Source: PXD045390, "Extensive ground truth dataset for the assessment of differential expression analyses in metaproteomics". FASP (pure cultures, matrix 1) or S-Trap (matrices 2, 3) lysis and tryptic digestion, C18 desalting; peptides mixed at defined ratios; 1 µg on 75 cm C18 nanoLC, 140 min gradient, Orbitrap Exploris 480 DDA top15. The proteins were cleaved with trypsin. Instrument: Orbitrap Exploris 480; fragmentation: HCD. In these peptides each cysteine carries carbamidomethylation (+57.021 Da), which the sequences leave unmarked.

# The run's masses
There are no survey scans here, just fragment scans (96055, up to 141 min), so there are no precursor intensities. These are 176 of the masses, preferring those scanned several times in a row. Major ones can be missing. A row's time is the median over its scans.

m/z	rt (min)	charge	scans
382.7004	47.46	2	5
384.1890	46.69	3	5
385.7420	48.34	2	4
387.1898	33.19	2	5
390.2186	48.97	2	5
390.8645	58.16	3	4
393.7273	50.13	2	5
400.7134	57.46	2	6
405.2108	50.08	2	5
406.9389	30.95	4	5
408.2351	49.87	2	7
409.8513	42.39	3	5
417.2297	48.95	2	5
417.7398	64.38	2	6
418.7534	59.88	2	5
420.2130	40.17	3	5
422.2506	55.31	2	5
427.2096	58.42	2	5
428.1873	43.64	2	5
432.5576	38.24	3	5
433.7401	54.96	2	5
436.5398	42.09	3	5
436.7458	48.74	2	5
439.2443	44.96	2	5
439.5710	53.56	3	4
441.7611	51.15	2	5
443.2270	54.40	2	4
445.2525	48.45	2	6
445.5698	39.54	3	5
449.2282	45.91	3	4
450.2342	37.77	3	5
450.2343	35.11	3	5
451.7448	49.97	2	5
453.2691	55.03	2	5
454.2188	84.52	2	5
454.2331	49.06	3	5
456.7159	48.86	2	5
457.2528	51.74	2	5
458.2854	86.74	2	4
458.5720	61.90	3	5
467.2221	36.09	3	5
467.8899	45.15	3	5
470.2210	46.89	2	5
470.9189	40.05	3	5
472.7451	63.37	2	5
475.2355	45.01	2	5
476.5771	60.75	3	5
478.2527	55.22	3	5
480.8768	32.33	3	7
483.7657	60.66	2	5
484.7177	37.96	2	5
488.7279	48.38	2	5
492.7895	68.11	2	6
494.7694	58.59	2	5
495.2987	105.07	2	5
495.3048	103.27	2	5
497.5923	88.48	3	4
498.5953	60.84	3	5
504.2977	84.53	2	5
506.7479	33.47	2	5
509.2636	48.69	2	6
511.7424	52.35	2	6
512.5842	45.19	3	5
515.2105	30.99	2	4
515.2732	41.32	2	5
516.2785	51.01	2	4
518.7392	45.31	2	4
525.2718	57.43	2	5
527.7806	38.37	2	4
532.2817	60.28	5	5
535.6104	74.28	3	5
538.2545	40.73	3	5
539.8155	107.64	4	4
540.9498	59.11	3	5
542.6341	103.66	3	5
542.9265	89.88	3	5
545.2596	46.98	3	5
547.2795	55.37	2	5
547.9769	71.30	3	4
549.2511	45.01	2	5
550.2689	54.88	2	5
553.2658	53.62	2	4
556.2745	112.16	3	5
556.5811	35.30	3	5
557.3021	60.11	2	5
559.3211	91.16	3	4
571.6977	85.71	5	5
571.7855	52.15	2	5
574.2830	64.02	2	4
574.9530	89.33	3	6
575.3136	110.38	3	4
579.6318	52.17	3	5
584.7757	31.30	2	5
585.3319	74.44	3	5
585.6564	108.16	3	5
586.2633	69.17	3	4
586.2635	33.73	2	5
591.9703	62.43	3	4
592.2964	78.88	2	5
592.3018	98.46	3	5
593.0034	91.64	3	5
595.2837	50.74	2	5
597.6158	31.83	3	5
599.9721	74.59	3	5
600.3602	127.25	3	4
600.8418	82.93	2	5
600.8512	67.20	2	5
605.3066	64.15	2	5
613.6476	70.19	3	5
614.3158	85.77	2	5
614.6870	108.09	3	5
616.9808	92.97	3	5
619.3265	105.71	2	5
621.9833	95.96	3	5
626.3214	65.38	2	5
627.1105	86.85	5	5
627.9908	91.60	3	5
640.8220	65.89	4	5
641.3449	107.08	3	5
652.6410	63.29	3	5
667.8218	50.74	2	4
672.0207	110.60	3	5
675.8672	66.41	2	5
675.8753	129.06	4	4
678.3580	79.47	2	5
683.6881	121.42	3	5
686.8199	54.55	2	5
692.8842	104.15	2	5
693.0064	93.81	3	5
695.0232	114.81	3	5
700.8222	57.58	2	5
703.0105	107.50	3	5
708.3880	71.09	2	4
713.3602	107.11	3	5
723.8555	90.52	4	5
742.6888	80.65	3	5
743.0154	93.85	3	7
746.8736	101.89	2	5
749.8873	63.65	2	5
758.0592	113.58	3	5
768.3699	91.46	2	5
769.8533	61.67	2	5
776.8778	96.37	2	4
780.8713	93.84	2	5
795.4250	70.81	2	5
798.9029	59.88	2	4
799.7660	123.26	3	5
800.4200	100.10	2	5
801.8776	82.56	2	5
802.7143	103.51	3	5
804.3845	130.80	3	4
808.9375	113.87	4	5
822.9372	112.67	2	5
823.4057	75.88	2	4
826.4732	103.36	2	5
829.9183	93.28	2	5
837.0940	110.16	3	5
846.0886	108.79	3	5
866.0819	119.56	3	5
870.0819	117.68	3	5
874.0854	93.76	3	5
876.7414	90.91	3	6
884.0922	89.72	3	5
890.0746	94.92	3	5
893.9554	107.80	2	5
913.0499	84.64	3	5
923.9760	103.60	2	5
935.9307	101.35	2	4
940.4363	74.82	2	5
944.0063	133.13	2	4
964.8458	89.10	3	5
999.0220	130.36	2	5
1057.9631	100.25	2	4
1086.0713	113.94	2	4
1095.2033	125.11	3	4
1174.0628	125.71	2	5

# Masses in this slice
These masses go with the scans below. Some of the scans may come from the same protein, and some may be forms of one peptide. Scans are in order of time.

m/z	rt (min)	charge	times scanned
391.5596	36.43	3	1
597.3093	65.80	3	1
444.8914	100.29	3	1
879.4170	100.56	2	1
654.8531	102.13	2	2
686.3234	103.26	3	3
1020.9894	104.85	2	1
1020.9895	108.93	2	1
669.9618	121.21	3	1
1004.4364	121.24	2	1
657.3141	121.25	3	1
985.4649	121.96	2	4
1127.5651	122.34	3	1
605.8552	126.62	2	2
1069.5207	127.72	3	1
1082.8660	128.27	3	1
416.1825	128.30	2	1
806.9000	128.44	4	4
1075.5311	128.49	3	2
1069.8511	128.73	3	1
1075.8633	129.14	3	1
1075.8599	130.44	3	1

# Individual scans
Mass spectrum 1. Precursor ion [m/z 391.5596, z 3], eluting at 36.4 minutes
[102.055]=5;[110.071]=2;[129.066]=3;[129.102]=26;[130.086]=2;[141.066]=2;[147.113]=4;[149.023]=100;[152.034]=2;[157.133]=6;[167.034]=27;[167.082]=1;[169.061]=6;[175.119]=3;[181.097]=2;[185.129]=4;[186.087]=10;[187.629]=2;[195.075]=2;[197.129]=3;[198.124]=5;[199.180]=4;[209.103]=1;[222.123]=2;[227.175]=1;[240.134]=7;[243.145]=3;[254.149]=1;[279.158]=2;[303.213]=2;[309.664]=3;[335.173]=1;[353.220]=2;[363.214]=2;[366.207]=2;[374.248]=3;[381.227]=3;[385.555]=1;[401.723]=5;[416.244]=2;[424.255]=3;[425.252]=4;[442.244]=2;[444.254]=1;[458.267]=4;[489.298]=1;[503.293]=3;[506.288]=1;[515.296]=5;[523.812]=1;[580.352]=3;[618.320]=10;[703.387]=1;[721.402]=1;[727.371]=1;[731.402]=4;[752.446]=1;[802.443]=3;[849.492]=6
Peak identities:
175.12 y1
303.21 y2
374.25 y3
187.63 y3(2+)
503.29 y4
618.32 y5
309.66 y5(2+)
731.40 y6
366.21 y6(2+)
802.44 y7
401.72 y7(2+)
458.27 y8(2+)
243.15 y4-H2O(2+)
240.13 b2-H2O
353.22 b3-H2O
424.26 b4-H2O
102.06 a1
385.56 parent-H2O(3+)
First choice: EKIAIDEAKR, 99%

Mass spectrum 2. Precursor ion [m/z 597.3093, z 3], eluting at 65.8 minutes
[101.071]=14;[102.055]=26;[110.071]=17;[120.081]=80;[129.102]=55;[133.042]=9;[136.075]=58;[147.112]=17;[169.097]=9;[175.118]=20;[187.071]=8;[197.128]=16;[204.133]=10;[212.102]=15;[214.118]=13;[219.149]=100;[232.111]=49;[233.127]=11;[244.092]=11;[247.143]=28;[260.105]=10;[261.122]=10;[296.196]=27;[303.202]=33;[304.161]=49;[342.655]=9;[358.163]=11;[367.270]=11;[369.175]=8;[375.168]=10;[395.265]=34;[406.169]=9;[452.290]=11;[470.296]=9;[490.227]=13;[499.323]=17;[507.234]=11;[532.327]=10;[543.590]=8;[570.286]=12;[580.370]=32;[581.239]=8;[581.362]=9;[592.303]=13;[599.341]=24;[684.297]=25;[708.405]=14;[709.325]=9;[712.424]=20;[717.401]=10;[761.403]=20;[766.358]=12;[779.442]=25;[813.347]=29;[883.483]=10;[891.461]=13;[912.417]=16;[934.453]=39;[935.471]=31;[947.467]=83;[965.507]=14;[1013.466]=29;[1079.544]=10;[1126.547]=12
Peak identities: no assignments
First choice: unidentified
Some peaks fit a peptide that may have been co-isolated: YPNYQITVEGHADER, 3+, precursor 597.95. Ions: y1 175.12, b2 261.12, y2 304.16, b3 375.17, y4 490.23, y7 813.35, y8 912.42, y9 1013.47, y10 1126.55

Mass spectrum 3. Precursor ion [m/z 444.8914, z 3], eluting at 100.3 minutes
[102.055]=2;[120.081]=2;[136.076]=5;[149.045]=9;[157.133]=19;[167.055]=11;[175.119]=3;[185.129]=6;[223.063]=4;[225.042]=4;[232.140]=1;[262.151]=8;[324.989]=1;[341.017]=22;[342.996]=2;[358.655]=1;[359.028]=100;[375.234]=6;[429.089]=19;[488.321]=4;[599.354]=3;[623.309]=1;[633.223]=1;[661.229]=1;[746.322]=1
Peak identities:
175.12 y1
262.15 y2
375.23 y3
488.32 y4
185.13 b2
623.31 y5-H2O
157.13 a2
136.08 imm Y
First choice: AIALYCELISR + an aluminium ion in place of three protons (+23.958 Da) (site open), 75%

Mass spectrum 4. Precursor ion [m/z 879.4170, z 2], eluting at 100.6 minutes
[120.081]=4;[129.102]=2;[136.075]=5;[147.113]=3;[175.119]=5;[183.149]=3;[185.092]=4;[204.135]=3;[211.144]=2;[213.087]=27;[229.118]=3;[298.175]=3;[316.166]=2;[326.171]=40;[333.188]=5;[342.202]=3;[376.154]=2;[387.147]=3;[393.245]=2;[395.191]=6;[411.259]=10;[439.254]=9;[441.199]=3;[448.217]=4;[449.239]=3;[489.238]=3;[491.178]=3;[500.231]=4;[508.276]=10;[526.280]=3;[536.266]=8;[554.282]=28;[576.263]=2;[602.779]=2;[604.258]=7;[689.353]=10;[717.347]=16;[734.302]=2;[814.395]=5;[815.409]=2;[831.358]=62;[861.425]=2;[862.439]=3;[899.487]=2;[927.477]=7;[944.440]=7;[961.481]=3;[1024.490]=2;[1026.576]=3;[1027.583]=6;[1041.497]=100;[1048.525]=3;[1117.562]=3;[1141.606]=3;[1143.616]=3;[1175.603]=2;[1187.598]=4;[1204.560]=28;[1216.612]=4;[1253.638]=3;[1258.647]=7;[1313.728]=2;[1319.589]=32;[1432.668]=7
Peak identities:
175.12 y1
333.19 y3
448.22 y4
734.30 y7
831.36 y8
944.44 y9
1041.50 y10
1204.56 y11
602.78 y11(2+)
1319.59 y12
1432.67 y13
213.09 b2
326.17 b3
439.25 b4
554.28 b5
717.35 b6
814.40 b7
927.48 b8
316.17 y3-NH3
536.27 b5-H2O
185.09 a2
298.18 a3
411.26 a4
689.35 a6
899.49 a8
183.15 int PI-CO
211.14 int PI
229.12 int DL
342.20 int DLI
489.24 int IDYP
136.08 imm Y
First choice: PDLIDYPIPGNDDASR, 99%

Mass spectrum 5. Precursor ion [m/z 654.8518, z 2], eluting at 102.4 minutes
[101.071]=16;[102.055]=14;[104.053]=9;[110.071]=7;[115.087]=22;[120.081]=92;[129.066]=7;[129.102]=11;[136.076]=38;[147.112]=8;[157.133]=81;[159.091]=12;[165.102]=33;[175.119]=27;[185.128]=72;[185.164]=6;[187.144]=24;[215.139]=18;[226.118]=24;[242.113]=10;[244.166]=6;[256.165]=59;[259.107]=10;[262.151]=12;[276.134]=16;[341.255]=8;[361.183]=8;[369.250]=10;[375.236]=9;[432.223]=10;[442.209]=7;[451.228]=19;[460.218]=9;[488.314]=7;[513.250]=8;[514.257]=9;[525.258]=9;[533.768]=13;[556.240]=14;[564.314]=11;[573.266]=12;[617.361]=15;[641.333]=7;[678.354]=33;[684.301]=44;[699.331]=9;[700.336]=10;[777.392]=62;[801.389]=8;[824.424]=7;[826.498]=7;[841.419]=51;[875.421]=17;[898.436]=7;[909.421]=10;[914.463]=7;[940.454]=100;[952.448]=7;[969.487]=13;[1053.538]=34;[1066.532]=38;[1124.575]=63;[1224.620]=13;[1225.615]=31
Peak identities:
175.12 y1
262.15 y2
375.24 y3
488.31 y4
617.36 y5
777.39 y6
940.45 y7
1053.54 y8
1124.58 y9
185.13 b2
256.17 b3
369.25 b4
157.13 a2
341.26 a4
102.06 imm E
136.08 imm Y
First choice: AIALYCELISR, 99%
Likely co-fragmented peptide: ITPPTMEQPQYNIFER, 3+, precursor 655.32. Ions: b2 215.14, y3 451.23, y4 564.31, b6 641.33, y5 678.35, y6 841.42, b8 898.44, y8 1066.53

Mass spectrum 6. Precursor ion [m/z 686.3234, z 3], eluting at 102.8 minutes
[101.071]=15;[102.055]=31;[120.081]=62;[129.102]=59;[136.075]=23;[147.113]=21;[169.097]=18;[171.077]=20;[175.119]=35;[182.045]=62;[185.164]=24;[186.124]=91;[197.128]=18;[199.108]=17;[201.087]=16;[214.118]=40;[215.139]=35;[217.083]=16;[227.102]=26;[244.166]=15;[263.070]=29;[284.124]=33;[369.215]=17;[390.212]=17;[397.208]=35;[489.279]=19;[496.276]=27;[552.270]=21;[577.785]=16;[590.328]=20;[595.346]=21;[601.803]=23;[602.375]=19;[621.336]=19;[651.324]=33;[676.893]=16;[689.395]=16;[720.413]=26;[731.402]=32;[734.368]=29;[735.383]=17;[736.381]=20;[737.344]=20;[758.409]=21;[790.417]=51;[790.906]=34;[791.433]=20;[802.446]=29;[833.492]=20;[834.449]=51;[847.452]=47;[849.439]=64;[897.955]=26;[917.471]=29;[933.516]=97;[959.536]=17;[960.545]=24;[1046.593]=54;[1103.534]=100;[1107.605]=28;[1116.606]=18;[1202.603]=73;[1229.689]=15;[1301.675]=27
Peak identities:
147.11 y1
734.37 y6
847.45 y7
960.55 y8
1107.61 y9
897.96 y16(2+)
263.07 b2
129.10 y1-H2O
102.06 imm E
120.08 imm F
First choice: DM(+15.99)GGTPDLM(+15.99)FIIDTNKEK, 90%
Likely co-fragmented peptide: NVVIDHGVVIPEGLVVGEDAELDAKR, 4+, precursor 686.63. Ions: y1 175.12, b2 214.12, y4 489.28, y6 731.40, b7 735.38, y7 802.45, b8 834.45, y8 917.47, b9 933.52, y10 1103.53, y11 1202.60, y12 1301.68

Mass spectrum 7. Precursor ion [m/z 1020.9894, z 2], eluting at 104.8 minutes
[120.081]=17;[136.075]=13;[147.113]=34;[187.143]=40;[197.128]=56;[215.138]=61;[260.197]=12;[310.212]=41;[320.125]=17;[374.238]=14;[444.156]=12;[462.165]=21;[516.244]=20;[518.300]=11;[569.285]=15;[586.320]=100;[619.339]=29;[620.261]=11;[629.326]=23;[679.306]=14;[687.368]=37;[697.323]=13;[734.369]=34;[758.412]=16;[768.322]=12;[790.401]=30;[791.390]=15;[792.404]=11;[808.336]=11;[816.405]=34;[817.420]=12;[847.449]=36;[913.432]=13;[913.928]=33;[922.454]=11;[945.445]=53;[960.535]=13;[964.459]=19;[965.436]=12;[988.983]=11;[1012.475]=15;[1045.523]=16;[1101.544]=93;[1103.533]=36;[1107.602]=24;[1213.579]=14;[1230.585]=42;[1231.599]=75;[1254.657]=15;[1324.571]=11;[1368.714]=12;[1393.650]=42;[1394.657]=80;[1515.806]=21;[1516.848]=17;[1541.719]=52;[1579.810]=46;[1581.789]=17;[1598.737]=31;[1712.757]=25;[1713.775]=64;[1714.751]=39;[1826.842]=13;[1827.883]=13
Against scan 6, the neutral mass is about 15.98 Da lighter. Recurring here: that scan's y1, y6, y7, y8 and y9.
Peak identities:
147.11 y1
518.30 y4
619.34 y5
734.37 y6
847.45 y7
960.54 y8
1107.60 y9
1254.66 y10
1579.81 y13
790.40 y13(2+)
462.17 b5
1515.81 y13-CH4SO
444.16 b5-H2O
988.98 parent-CH4SO(2+)
1012.48 parent-NH3(2+)
120.08 imm F
First choice: DMGGTPDLM(+15.99)FIIDTNKEK, 99%
Likely co-fragmented peptide: ITLDGFYEGVEETPDNIK, 2+, precursor 1020.49. Ions: b2 215.14, y2 260.20, y3 374.24, y5 586.32, y6 687.37, y7 816.41, y8 945.45, y10 1101.54, y11 1230.59, y12 1393.65, y15 1712.76

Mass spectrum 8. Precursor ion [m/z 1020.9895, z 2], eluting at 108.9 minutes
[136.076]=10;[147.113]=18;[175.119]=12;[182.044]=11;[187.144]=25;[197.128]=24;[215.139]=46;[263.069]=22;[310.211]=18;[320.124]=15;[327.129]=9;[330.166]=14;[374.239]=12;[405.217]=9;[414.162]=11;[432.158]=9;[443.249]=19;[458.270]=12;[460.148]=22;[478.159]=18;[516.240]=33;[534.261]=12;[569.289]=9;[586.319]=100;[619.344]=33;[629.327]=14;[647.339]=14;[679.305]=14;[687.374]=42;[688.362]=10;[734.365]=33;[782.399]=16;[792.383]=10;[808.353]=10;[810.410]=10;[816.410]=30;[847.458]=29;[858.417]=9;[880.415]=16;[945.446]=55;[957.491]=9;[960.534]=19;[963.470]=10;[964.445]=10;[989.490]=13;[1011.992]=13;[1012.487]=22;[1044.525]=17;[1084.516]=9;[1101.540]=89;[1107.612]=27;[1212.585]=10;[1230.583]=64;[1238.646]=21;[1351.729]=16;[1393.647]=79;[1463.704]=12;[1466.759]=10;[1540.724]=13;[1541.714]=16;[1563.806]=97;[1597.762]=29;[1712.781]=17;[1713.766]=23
The same precursor as scan 7, but 4 min later. A modification may sit on another residue here, which would move the fragments between the two sites. Recurring here: that scan's y1, y5, y6, y7, y8 and y9.
Peak identities:
147.11 y1
619.34 y5
734.37 y6
847.46 y7
960.53 y8
1107.61 y9
1238.65 y10
1351.73 y11
1466.76 y12
1563.81 y13
782.40 y13(2+)
963.47 y17(2+)
263.07 b2
478.16 b5
414.16 b5-CH4SO
460.15 b5-H2O
1011.99 parent-H2O(2+)
1012.49 parent-NH3(2+)
330.17 int IDT
First choice: DM(+15.99)GGTPDLMFIIDTNKEK, 99%
Likely co-fragmented peptide: ITLDGFYEGVEETPDNIK, 2+, precursor 1020.49. Ions: b2 215.14, y3 374.24, b4 443.25, y5 586.32, b6 647.34, y7 816.41, y8 945.45, y9 1044.53, y10 1101.54, y11 1230.58, y12 1393.65, y13 1540.72

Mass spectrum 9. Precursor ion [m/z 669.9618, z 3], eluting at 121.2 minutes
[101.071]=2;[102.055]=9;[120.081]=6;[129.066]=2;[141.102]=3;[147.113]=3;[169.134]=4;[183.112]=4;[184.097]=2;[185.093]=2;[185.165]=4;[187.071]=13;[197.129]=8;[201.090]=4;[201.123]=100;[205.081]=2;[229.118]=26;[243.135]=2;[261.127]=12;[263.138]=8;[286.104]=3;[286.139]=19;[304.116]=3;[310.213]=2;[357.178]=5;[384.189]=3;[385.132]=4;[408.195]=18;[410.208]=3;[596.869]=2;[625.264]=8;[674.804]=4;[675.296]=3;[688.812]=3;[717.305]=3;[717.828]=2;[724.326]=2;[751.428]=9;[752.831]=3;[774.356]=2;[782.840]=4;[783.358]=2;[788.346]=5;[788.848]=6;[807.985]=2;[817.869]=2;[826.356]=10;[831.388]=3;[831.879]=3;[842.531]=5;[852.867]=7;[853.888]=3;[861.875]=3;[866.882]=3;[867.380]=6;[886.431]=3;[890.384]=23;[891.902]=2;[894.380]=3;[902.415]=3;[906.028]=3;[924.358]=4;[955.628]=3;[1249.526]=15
Peak identities:
205.08 y2
924.36 y9
1249.53 y12
229.12 b2
286.14 b3
357.18 b4
187.07 y2-H2O
201.12 a2
101.07 int GA-CO
129.07 int GA
169.13 int VP-CO
197.13 int VP
286.10 int SSE-H2O
304.12 int SSE
102.06 imm E
First choice: DLGASSEVPVEPALEEAAEG, carrying a calcium ion in place of two protons (+37.947 Da) at an undetermined site, 40%

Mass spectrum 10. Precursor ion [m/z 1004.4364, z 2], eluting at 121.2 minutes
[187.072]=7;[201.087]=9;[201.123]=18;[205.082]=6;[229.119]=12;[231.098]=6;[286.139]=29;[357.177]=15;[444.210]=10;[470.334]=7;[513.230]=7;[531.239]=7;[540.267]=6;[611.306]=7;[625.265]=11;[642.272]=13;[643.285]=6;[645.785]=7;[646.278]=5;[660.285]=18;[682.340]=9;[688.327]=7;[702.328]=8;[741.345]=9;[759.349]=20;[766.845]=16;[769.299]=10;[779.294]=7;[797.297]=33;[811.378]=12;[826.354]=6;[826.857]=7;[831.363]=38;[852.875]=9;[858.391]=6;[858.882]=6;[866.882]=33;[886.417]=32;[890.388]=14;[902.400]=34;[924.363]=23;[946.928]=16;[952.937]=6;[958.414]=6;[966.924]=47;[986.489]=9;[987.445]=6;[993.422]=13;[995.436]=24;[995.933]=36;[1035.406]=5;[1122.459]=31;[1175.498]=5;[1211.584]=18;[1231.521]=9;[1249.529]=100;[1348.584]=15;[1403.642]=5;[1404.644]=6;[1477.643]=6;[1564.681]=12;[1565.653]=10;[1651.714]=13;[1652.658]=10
Peak identities:
205.08 y2
886.42 y9
1249.53 y12
1348.58 y13
1477.64 y14
1564.68 y15
1651.71 y16
229.12 b2
286.14 b3
357.18 b4
444.21 b5
531.24 b6
660.29 b7
759.35 b8
1122.46 b11
1403.64 b14
187.07 y2-H2O
1035.41 y10-H2O
1231.52 y12-H2O
513.23 b6-H2O
642.27 b7-H2O
741.35 b8-H2O
201.12 a2
995.44 parent-H2O(2+)
995.93 parent-NH3(2+)
201.09 int EA
540.27 int PALEE
611.31 int PALEEA
1404.64 b14+i
First choice: DLGASSEVPVEPALEEAAEG plus a calcium ion in place of two protons (+37.947 Da), site not determined, 90%

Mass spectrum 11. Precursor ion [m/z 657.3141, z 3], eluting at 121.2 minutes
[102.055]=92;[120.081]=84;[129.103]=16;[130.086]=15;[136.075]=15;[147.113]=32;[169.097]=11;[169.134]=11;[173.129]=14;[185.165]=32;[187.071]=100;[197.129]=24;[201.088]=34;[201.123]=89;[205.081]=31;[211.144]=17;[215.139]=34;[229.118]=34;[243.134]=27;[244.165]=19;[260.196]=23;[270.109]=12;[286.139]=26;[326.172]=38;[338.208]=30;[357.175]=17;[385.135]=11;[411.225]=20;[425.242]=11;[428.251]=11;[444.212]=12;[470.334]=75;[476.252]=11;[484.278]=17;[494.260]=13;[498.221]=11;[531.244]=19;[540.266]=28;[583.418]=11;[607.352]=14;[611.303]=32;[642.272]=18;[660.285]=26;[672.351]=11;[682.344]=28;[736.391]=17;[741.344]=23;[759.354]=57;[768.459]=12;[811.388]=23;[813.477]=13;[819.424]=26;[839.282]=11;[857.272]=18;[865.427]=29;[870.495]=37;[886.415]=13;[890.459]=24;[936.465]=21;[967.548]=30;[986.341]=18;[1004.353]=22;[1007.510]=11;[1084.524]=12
Relative to scan 10, the neutral mass is about 37.94 Da lighter. Shared peaks include scan 10's b3, b4, b5, b6, b7, b8, y2 and y9. Shifted by that mass: that scan's b11 to 1084.52.
Peak identities:
205.08 y2
886.42 y9
229.12 b2
286.14 b3
357.18 b4
444.21 b5
531.24 b6
660.29 b7
759.35 b8
1084.52 b11
187.07 y2-H2O
642.27 b7-H2O
741.34 b8-H2O
201.12 a2
326.17 int EVP
411.23 int EPAL
425.24 int EVPV
494.26 int PVEPA
540.27 int PALEE
611.30 int PALEEA
102.06 imm E
First choice: DLGASSEVPVEPALEEAAEG, 90%
Likely co-fragmented peptide: VTQVIGAVVDVAFEGELPK, 3+, precursor 657.70. Ions: y1 147.11, y2 244.17, b4 428.25, b8 768.46, y7 819.42, y8 890.46

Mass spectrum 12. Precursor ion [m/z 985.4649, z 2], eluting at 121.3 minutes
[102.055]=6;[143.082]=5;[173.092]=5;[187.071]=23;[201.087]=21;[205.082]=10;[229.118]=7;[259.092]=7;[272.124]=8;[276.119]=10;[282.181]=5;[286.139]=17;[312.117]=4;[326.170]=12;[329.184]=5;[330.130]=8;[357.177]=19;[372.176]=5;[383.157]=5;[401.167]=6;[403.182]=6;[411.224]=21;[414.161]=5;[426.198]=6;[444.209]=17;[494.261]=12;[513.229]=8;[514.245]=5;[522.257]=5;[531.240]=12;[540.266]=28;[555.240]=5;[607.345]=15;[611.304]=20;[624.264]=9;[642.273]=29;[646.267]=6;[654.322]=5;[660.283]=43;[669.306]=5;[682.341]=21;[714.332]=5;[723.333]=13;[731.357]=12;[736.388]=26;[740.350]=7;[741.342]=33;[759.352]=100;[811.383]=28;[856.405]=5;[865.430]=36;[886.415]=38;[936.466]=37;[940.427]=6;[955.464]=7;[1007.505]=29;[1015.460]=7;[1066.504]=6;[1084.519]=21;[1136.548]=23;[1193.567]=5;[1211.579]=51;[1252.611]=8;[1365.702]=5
Same neutral mass as scan 11, at another charge and at about the same time. Shared peaks include scan 11's b4, b5, b6, b7, b8, b11, y2 and y9.
Peak identities:
205.08 y2
276.12 y3
886.42 y9
1015.46 y10
1211.58 y12
229.12 b2
286.14 b3
357.18 b4
444.21 b5
531.24 b6
660.28 b7
759.35 b8
856.41 b9
955.46 b10
1084.52 b11
1252.61 b13
1365.70 b14
187.07 y2-H2O
1193.57 y12-H2O
426.20 b5-H2O
513.23 b6-H2O
642.27 b7-H2O
741.34 b8-H2O
1066.50 b11-H2O
329.18 a4
731.36 a8
143.08 int AA
173.09 int EA-CO
201.09 int EA
259.09 int EE
272.12 int EAA
282.18 int PAL
312.12 int EEA-H2O
326.17 int EVP
330.13 int EEA
372.18 int LEE
401.17 int EEAA
403.18 int SSEV
411.22 int EPAL
494.26 int PVEPA
540.27 int PALEE
607.35 int PVEPAL
611.30 int PALEEA
102.06 imm E
First choice: DLGASSEVPVEPALEEAAEG, 99%

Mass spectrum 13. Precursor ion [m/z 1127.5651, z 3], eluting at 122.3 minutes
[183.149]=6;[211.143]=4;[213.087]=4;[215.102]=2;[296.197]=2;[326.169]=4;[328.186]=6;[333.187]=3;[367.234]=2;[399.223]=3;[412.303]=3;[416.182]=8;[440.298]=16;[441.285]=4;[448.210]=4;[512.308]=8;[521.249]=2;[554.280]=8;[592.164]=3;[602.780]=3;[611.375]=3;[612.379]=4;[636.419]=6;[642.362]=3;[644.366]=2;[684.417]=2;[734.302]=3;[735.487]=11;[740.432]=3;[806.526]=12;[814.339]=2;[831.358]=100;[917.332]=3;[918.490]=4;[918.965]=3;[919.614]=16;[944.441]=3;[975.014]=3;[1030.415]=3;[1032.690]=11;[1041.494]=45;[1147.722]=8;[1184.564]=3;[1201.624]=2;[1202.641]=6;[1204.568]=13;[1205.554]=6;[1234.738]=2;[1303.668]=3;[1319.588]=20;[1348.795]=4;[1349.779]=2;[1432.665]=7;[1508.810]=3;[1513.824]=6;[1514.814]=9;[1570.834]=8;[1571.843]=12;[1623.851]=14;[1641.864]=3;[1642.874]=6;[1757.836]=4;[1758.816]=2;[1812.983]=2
Compared with scan 4, the neutral mass is about 1622.85 Da heavier. Recurring here: that scan's y7, y8, y9, y10, y11, y11(2+), y12 and y13.
Peak identities:
333.19 y3
448.21 y4
734.30 y7
831.36 y8
416.18 y8(2+)
944.44 y9
1041.49 y10
521.25 y10(2+)
1204.57 y11
602.78 y11(2+)
1319.59 y12
1432.67 y13
1757.84 y16
440.30 b4
636.42 b6
735.49 b7
806.53 b8
919.61 b9
1032.69 b10
1147.72 b11
1234.74 b12
1348.80 b13
1508.81 b14
1623.85 b15
975.01 b18(2+)
814.34 y8-NH3
412.30 a4
183.15 int IP-CO
211.14 int IP
213.09 int DP
296.20 int PVV
326.17 int PDL
367.23 int GIPV
554.28 int PDLID
First choice: RLGIPVVAIIDSNCDPDLIDYPIPGNDDASR, 99%

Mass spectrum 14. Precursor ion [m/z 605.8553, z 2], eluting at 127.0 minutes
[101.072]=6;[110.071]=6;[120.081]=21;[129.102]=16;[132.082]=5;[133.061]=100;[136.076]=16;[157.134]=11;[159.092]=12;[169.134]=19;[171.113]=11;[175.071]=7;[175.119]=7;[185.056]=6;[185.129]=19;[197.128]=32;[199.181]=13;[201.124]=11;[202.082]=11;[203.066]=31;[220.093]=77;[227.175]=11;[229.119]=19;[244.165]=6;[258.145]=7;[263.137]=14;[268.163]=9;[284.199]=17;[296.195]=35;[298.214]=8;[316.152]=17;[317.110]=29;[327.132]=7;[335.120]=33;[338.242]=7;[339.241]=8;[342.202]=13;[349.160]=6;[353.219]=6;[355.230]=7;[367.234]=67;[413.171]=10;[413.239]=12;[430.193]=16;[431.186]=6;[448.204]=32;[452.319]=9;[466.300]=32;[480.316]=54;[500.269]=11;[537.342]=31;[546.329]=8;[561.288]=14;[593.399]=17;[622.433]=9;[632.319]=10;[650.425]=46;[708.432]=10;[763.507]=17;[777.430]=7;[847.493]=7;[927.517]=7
Peak identities:
133.06 y1
220.09 y2
335.12 y3
448.20 y4
561.29 y5
632.32 y6
927.52 y9
171.11 b2
284.20 b3
480.32 b5
650.43 b7
763.51 b8
202.08 y2-H2O
203.07 y2-NH3
317.11 y3-H2O
430.19 y4-H2O
622.43 a7
157.13 int AI-CO
169.13 int PV-CO
185.13 int AI
197.13 int PV
199.18 int II-CO
201.12 int ID-CO
227.18 int II
229.12 int ID
268.16 int GIP
296.20 int PVV
298.21 int AII
316.15 int IDS
342.20 int IID
367.23 int GIPV
413.24 int AIID
593.40 int PVVAII
First choice: LGIPVVAIIDSN, 99%

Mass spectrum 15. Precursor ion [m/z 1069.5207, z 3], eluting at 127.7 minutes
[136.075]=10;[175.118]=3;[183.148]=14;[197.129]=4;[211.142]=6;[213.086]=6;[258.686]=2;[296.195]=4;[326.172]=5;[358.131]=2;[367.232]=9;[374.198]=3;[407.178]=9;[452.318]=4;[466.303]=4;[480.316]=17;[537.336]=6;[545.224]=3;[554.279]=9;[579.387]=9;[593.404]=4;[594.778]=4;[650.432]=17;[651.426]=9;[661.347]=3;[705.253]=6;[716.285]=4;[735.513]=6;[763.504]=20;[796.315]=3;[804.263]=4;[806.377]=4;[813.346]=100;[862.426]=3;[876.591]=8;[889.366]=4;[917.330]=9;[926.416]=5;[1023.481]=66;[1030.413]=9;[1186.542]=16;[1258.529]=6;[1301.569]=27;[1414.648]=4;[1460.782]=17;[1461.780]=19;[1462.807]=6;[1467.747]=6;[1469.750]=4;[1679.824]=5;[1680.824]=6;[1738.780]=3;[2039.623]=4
Peak identities:
175.12 y1
545.22 y5
716.29 y7
813.35 y8
407.18 y8(2+)
926.42 y9
1023.48 y10
1186.54 y11
1301.57 y12
1414.65 y13
480.32 b5
579.39 b6
763.50 b8
876.59 b9
1467.75 b14
1679.82 b16
796.32 y8-NH3
452.32 a5
735.51 a8
183.15 int IP-CO
197.13 int PV
211.14 int IP
213.09 int DP
296.20 int PVV
326.17 int PDL
367.23 int GIPV
554.28 int PDLID
593.40 int PVVAII
136.08 imm Y
1680.82 b16+i
First choice: LGIPVVAIIDSNCDPDLIDYPIPGND(-18.01)DASR, 35%; LGIPVVAIIDSNCDPDLIDYPIPGNDD(-18.01)ASR, 35%; LGIPVVAIIDSNCDPDLIDYPIPGNDDAS(-18.01)R, 20%

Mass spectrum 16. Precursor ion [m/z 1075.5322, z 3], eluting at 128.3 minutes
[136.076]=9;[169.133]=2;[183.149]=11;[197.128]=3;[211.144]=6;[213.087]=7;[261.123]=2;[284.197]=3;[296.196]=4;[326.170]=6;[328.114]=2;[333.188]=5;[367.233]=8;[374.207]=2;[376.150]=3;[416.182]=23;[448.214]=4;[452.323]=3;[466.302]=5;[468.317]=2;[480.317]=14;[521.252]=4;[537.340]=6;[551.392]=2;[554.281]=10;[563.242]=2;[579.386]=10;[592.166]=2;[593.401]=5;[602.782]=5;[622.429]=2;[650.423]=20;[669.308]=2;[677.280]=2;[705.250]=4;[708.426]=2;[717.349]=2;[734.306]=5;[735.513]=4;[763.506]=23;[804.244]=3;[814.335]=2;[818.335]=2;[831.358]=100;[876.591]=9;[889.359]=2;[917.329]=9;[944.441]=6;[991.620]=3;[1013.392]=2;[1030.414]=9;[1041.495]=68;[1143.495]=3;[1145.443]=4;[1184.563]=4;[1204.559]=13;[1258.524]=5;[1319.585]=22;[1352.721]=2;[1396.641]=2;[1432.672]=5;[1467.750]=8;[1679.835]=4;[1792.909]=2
Against scan 13, this peptide measures about 156.10 Da lighter. Recurring here: that scan's y8(2+), y9, y10, y10(2+), y11, y11(2+), y12 and y13. Shifted by that mass: scan 13's b4 to 284.20 (b3 here), b6 to 480.32 (b5 here), b7 to 579.39 (b6 here), b8 to 650.42 (b7 here), b9 to 763.51 (b8 here).
Peak identities:
333.19 y3
448.21 y4
563.24 y5
677.28 y6
734.31 y7
831.36 y8
416.18 y8(2+)
944.44 y9
1041.50 y10
521.25 y10(2+)
1204.56 y11
602.78 y11(2+)
1319.59 y12
1432.67 y13
284.20 b3
480.32 b5
579.39 b6
650.42 b7
763.51 b8
876.59 b9
991.62 b10
1352.72 b13
1467.75 b14
1679.84 b16
1792.91 b17
814.34 y8-NH3
452.32 a5
551.39 a6
622.43 a7
735.51 a8
169.13 int PV-CO
183.15 int IP-CO
197.13 int PV
211.14 int IP
213.09 int DP
261.12 int YP
296.20 int PVV
326.17 int PDL
328.11 int DPD
367.23 int GIPV
374.21 int YPI
376.15 int DYP
554.28 int PDLID
593.40 int PVVAII
717.35 int PDLIDY
136.08 imm Y
First choice: LGIPVVAIIDSNCDPDLIDYPIPGNDDASR, 99%

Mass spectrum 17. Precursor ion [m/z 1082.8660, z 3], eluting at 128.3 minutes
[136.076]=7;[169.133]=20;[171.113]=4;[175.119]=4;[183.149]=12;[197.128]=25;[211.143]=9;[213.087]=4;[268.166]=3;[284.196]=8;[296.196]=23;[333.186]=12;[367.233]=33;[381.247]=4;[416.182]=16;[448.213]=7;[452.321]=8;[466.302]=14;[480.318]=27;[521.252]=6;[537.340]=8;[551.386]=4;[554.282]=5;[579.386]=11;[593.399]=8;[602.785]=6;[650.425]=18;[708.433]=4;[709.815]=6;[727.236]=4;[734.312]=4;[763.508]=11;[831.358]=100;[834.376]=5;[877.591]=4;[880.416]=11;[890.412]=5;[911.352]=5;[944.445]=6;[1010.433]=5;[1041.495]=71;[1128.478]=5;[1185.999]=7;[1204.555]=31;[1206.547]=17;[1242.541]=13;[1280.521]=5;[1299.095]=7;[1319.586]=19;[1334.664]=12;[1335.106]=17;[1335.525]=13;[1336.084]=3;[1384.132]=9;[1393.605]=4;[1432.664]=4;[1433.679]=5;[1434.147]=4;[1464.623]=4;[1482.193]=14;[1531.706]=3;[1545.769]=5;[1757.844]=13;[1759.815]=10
Relative to scan 16, the neutral mass is about 22.00 Da heavier. Recurring here: scan 16's y8(2+), y9, y10, y10(2+), y11, y11(2+), y12 and y13.
Peak identities:
175.12 y1
333.19 y3
448.21 y4
734.31 y7
831.36 y8
416.18 y8(2+)
944.45 y9
1041.50 y10
521.25 y10(2+)
1204.56 y11
602.79 y11(2+)
1319.59 y12
1432.66 y13
1545.77 y14
1757.84 y16
1128.48 y20(2+)
1186.00 y21(2+)
1242.54 y22(2+)
1299.10 y23(2+)
1384.13 y25(2+)
1433.68 y26(2+)
1482.19 y27(2+)
171.11 b2
284.20 b3
381.25 b4
480.32 b5
579.39 b6
650.43 b7
763.51 b8
452.32 a5
169.13 int PV-CO
183.15 int IP-CO
197.13 int PV
211.14 int IP
213.09 int PD
268.17 int GIP
296.20 int PVV
367.23 int GIPV
554.28 int PDLID
593.40 int PVVAII
136.08 imm Y
First choice: LGIPVVAIIDSNCDPDLIDYPIPGNDDASR with a sodium ion in place of a proton (+21.982 Da) (unlocalised), 90%

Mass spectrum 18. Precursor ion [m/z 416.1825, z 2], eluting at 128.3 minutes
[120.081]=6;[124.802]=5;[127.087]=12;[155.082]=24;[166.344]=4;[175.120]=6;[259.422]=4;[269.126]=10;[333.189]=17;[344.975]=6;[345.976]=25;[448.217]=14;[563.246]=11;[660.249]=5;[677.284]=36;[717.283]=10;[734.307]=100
Relative to scan 4, the neutral mass is about 926.47 Da lighter. Recurring here: that scan's y1, y3, y4 and y7.
Peak identities:
175.12 y1
333.19 y3
448.22 y4
563.25 y5
677.28 y6
734.31 y7
155.08 b2
269.13 b3
717.28 y7-NH3
127.09 a2
First choice: PGNDDASR, 99%

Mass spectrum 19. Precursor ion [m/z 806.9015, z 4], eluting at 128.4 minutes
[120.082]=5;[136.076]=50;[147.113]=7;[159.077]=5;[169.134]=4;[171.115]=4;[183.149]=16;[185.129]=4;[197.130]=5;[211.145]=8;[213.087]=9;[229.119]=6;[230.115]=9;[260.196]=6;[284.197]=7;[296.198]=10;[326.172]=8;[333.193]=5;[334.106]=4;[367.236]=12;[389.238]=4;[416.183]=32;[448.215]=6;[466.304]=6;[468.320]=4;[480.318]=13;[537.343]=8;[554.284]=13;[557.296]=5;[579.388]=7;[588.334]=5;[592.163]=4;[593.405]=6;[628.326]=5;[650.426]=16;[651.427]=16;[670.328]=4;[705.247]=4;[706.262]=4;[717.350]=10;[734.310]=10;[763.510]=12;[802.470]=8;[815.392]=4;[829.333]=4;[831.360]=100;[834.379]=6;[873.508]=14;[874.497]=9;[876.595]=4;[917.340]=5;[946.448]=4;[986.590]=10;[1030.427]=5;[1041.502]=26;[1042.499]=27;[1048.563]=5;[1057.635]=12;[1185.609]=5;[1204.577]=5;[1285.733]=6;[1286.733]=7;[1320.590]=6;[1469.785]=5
Same neutral mass as scan 16, at another charge and at about the same time. Recurring here: scan 16's b9, y3, y4, y7, y8, y8(2+), y10 and y11.
Peak identities:
333.19 y3
448.22 y4
734.31 y7
831.36 y8
416.18 y8(2+)
1041.50 y10
1204.58 y11
171.12 b2
284.20 b3
480.32 b5
579.39 b6
650.43 b7
763.51 b8
876.60 b9
169.13 int PV-CO
183.15 int IP-CO
185.13 int AI
197.13 int PV
211.15 int IP
213.09 int DP
229.12 int ID
296.20 int PVV
326.17 int PDL
367.24 int GIPV
554.28 int PDLID
593.41 int PVVAII
717.35 int PDLIDY
136.08 imm Y
1042.50 y10+i
First choice: LGIPVVAIIDSNCDPDLIDYPIPGNDDASR, 90%
Likely co-fragmented peptide: SAAVDLAIAAAETVLAK, 2+, precursor 807.46. Ions: y1 147.11, b2 159.08, b3 230.12, b6 557.30, y8 802.47, y9 873.51, y10 986.59, y11 1057.64, y13 1285.73

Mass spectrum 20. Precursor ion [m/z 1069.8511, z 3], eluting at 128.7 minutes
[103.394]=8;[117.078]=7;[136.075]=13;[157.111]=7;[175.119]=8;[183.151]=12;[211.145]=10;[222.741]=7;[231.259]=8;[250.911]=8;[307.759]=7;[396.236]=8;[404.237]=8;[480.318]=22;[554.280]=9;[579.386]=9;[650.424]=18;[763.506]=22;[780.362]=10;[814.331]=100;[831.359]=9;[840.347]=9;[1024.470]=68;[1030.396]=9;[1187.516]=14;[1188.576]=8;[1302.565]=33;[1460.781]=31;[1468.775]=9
Peak identities:
175.12 y1
814.33 y8
1024.47 y10
1302.57 y12
480.32 b5
579.39 b6
650.42 b7
763.51 b8
183.15 int IP-CO
211.15 int IP
554.28 int PDLID
136.08 imm Y
First choice: LGIPVVAIIDSNCDPDLIDYPIPGN(-17.03)DDASR, 35%

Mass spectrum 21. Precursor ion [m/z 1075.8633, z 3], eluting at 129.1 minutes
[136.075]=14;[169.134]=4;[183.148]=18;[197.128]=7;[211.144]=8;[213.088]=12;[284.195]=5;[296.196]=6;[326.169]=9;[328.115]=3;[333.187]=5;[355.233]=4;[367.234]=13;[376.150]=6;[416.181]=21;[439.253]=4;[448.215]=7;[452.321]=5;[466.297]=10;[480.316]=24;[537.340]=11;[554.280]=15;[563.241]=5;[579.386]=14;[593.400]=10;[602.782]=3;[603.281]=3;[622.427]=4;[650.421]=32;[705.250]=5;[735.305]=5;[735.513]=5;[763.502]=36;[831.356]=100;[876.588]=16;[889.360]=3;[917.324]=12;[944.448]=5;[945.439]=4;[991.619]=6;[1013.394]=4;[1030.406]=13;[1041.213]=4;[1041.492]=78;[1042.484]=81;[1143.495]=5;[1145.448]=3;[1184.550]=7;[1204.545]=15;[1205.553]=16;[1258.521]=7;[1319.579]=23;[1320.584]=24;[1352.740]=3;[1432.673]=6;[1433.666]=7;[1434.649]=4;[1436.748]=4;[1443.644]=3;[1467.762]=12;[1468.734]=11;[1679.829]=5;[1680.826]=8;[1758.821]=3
Peak identities:
333.19 y3
448.22 y4
563.24 y5
831.36 y8
416.18 y8(2+)
944.45 y9
1041.49 y10
1204.55 y11
602.78 y11(2+)
1319.58 y12
1432.67 y13
284.20 b3
480.32 b5
579.39 b6
650.42 b7
763.50 b8
876.59 b9
991.62 b10
1352.74 b13
1467.76 b14
1679.83 b16
452.32 a5
622.43 a7
735.51 a8
169.13 int PV-CO
183.15 int IP-CO
197.13 int PV
211.14 int IP
213.09 int DP
296.20 int PVV
326.17 int PDL
328.12 int DPD
367.23 int GIPV
376.15 int DYP
439.25 int PDLI
554.28 int PDLID
593.40 int PVVAII
136.08 imm Y
603.28 y11(2+)+i
1205.55 y11+i
1320.58 y12+i
1433.67 y13+i
1680.83 b16+i
First choice: LGIPVVAIIDSNCDPDLIDYPIPGNDDASR at M+1, 80%; LGIPVVAIIDSN(+0.98)CDPDLIDYPIPGNDDASR, 5%

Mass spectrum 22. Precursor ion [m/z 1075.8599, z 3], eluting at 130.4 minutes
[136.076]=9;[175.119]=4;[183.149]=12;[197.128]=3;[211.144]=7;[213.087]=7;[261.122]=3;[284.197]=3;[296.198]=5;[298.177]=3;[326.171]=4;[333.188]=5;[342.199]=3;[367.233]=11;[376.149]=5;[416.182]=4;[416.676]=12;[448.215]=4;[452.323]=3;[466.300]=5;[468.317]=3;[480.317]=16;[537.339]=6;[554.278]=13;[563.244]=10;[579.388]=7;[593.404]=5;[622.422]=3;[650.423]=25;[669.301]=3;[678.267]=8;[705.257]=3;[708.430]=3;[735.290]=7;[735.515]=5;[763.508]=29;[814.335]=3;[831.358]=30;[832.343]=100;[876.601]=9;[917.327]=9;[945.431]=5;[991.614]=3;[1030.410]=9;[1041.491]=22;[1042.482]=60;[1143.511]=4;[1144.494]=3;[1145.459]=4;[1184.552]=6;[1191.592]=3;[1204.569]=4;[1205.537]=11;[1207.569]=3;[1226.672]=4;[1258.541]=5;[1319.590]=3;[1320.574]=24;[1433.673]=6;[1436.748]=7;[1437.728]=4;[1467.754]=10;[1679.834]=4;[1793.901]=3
Compared with scan 19, the neutral mass is about 0.98 Da heavier. The peaks in common include scan 19's b3, b5, b6, b7, b8, b9, y3 and y4. Shifted by that mass, divided by the ion's charge: scan 19's y7 to 735.29, y8 to 832.34, y8(2+) to 416.68, y10 to 1042.48, y11 to 1205.54.
Peak identities:
175.12 y1
333.19 y3
448.22 y4
563.24 y5
678.27 y6
735.29 y7
832.34 y8
416.68 y8(2+)
945.43 y9
1042.48 y10
1205.54 y11
1320.57 y12
284.20 b3
480.32 b5
579.39 b6
650.42 b7
763.51 b8
876.60 b9
991.61 b10
1467.75 b14
1679.83 b16
814.34 y8-H2O
452.32 a5
735.52 a8
183.15 int IP-CO
197.13 int PV
211.14 int IP
213.09 int DP
261.12 int YP
296.20 int PVV
326.17 int PDL
367.23 int GIPV
376.15 int DYP
593.40 int PVVAII
136.08 imm Y
First choice: LGIPVVAIIDSNCDPDLIDYPIPGN(+0.98)DDASR, 99%

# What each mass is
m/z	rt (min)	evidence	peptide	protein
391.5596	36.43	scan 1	EKIAIDEAKR	rpsB
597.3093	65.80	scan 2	no label	-
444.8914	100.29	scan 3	AIALYCELISR with an aluminium ion in place of three protons (+23.958 Da); the site is not settled (uncertain)	rpsB, if the peptide is right
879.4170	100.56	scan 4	PDLIDYPIPGNDDASR	rpsB
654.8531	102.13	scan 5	AIALYCELISR	rpsB
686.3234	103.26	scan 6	DM(+15.99)GGTPDLM(+15.99)FIIDTNKEK	rpsB
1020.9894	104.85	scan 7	DMGGTPDLM(+15.99)FIIDTNKEK	rpsB
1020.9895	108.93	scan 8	DM(+15.99)GGTPDLMFIIDTNKEK	rpsB
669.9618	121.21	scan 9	DLGASSEVPVEPALEEAAEG plus a calcium ion in place of two protons (+37.947 Da), site not determined (only a guess)	rpsB, if the peptide is right
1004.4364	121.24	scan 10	DLGASSEVPVEPALEEAAEG, carrying a calcium ion in place of two protons (+37.947 Da) at an undetermined site	rpsB
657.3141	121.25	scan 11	DLGASSEVPVEPALEEAAEG	rpsB
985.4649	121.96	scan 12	DLGASSEVPVEPALEEAAEG	rpsB
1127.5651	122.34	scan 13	RLGIPVVAIIDSNCDPDLIDYPIPGNDDASR	rpsB
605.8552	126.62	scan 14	LGIPVVAIIDSN	rpsB
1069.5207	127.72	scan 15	LGIPVVAIIDSNCDPDLIDYPIPGND(-18.01)DASR (site uncertain)	rpsB
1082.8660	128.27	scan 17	LGIPVVAIIDSNCDPDLIDYPIPGNDDASR with a sodium ion in place of a proton (+21.982 Da); the site is not settled	rpsB
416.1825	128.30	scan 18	PGNDDASR	rpsB
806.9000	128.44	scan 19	LGIPVVAIIDSNCDPDLIDYPIPGNDDASR	rpsB
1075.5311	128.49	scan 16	LGIPVVAIIDSNCDPDLIDYPIPGNDDASR	rpsB
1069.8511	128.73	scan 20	LGIPVVAIIDSNCDPDLIDYPIPGN(-17.03)DDASR (only a guess)	rpsB, if the peptide is right
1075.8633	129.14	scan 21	LGIPVVAIIDSNCDPDLIDYPIPGNDDASR at M+1 (uncertain)	rpsB
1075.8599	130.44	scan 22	LGIPVVAIIDSNCDPDLIDYPIPGN(+0.98)DDASR	rpsB

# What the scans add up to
- Scans 1, 4, 5, 6, 7, 8, 10, 11, 12, 13, 14, 15, 16, 17, 18, 19, 21 and 22: 9 peptides of Small ribosomal subunit protein uS2 (rpsB, Q1MH54, Rhizobium johnstonii). These scans cover residues 154-220 and 236-255 of its 255 residues. Scans 3, 9 and 20 may belong here too.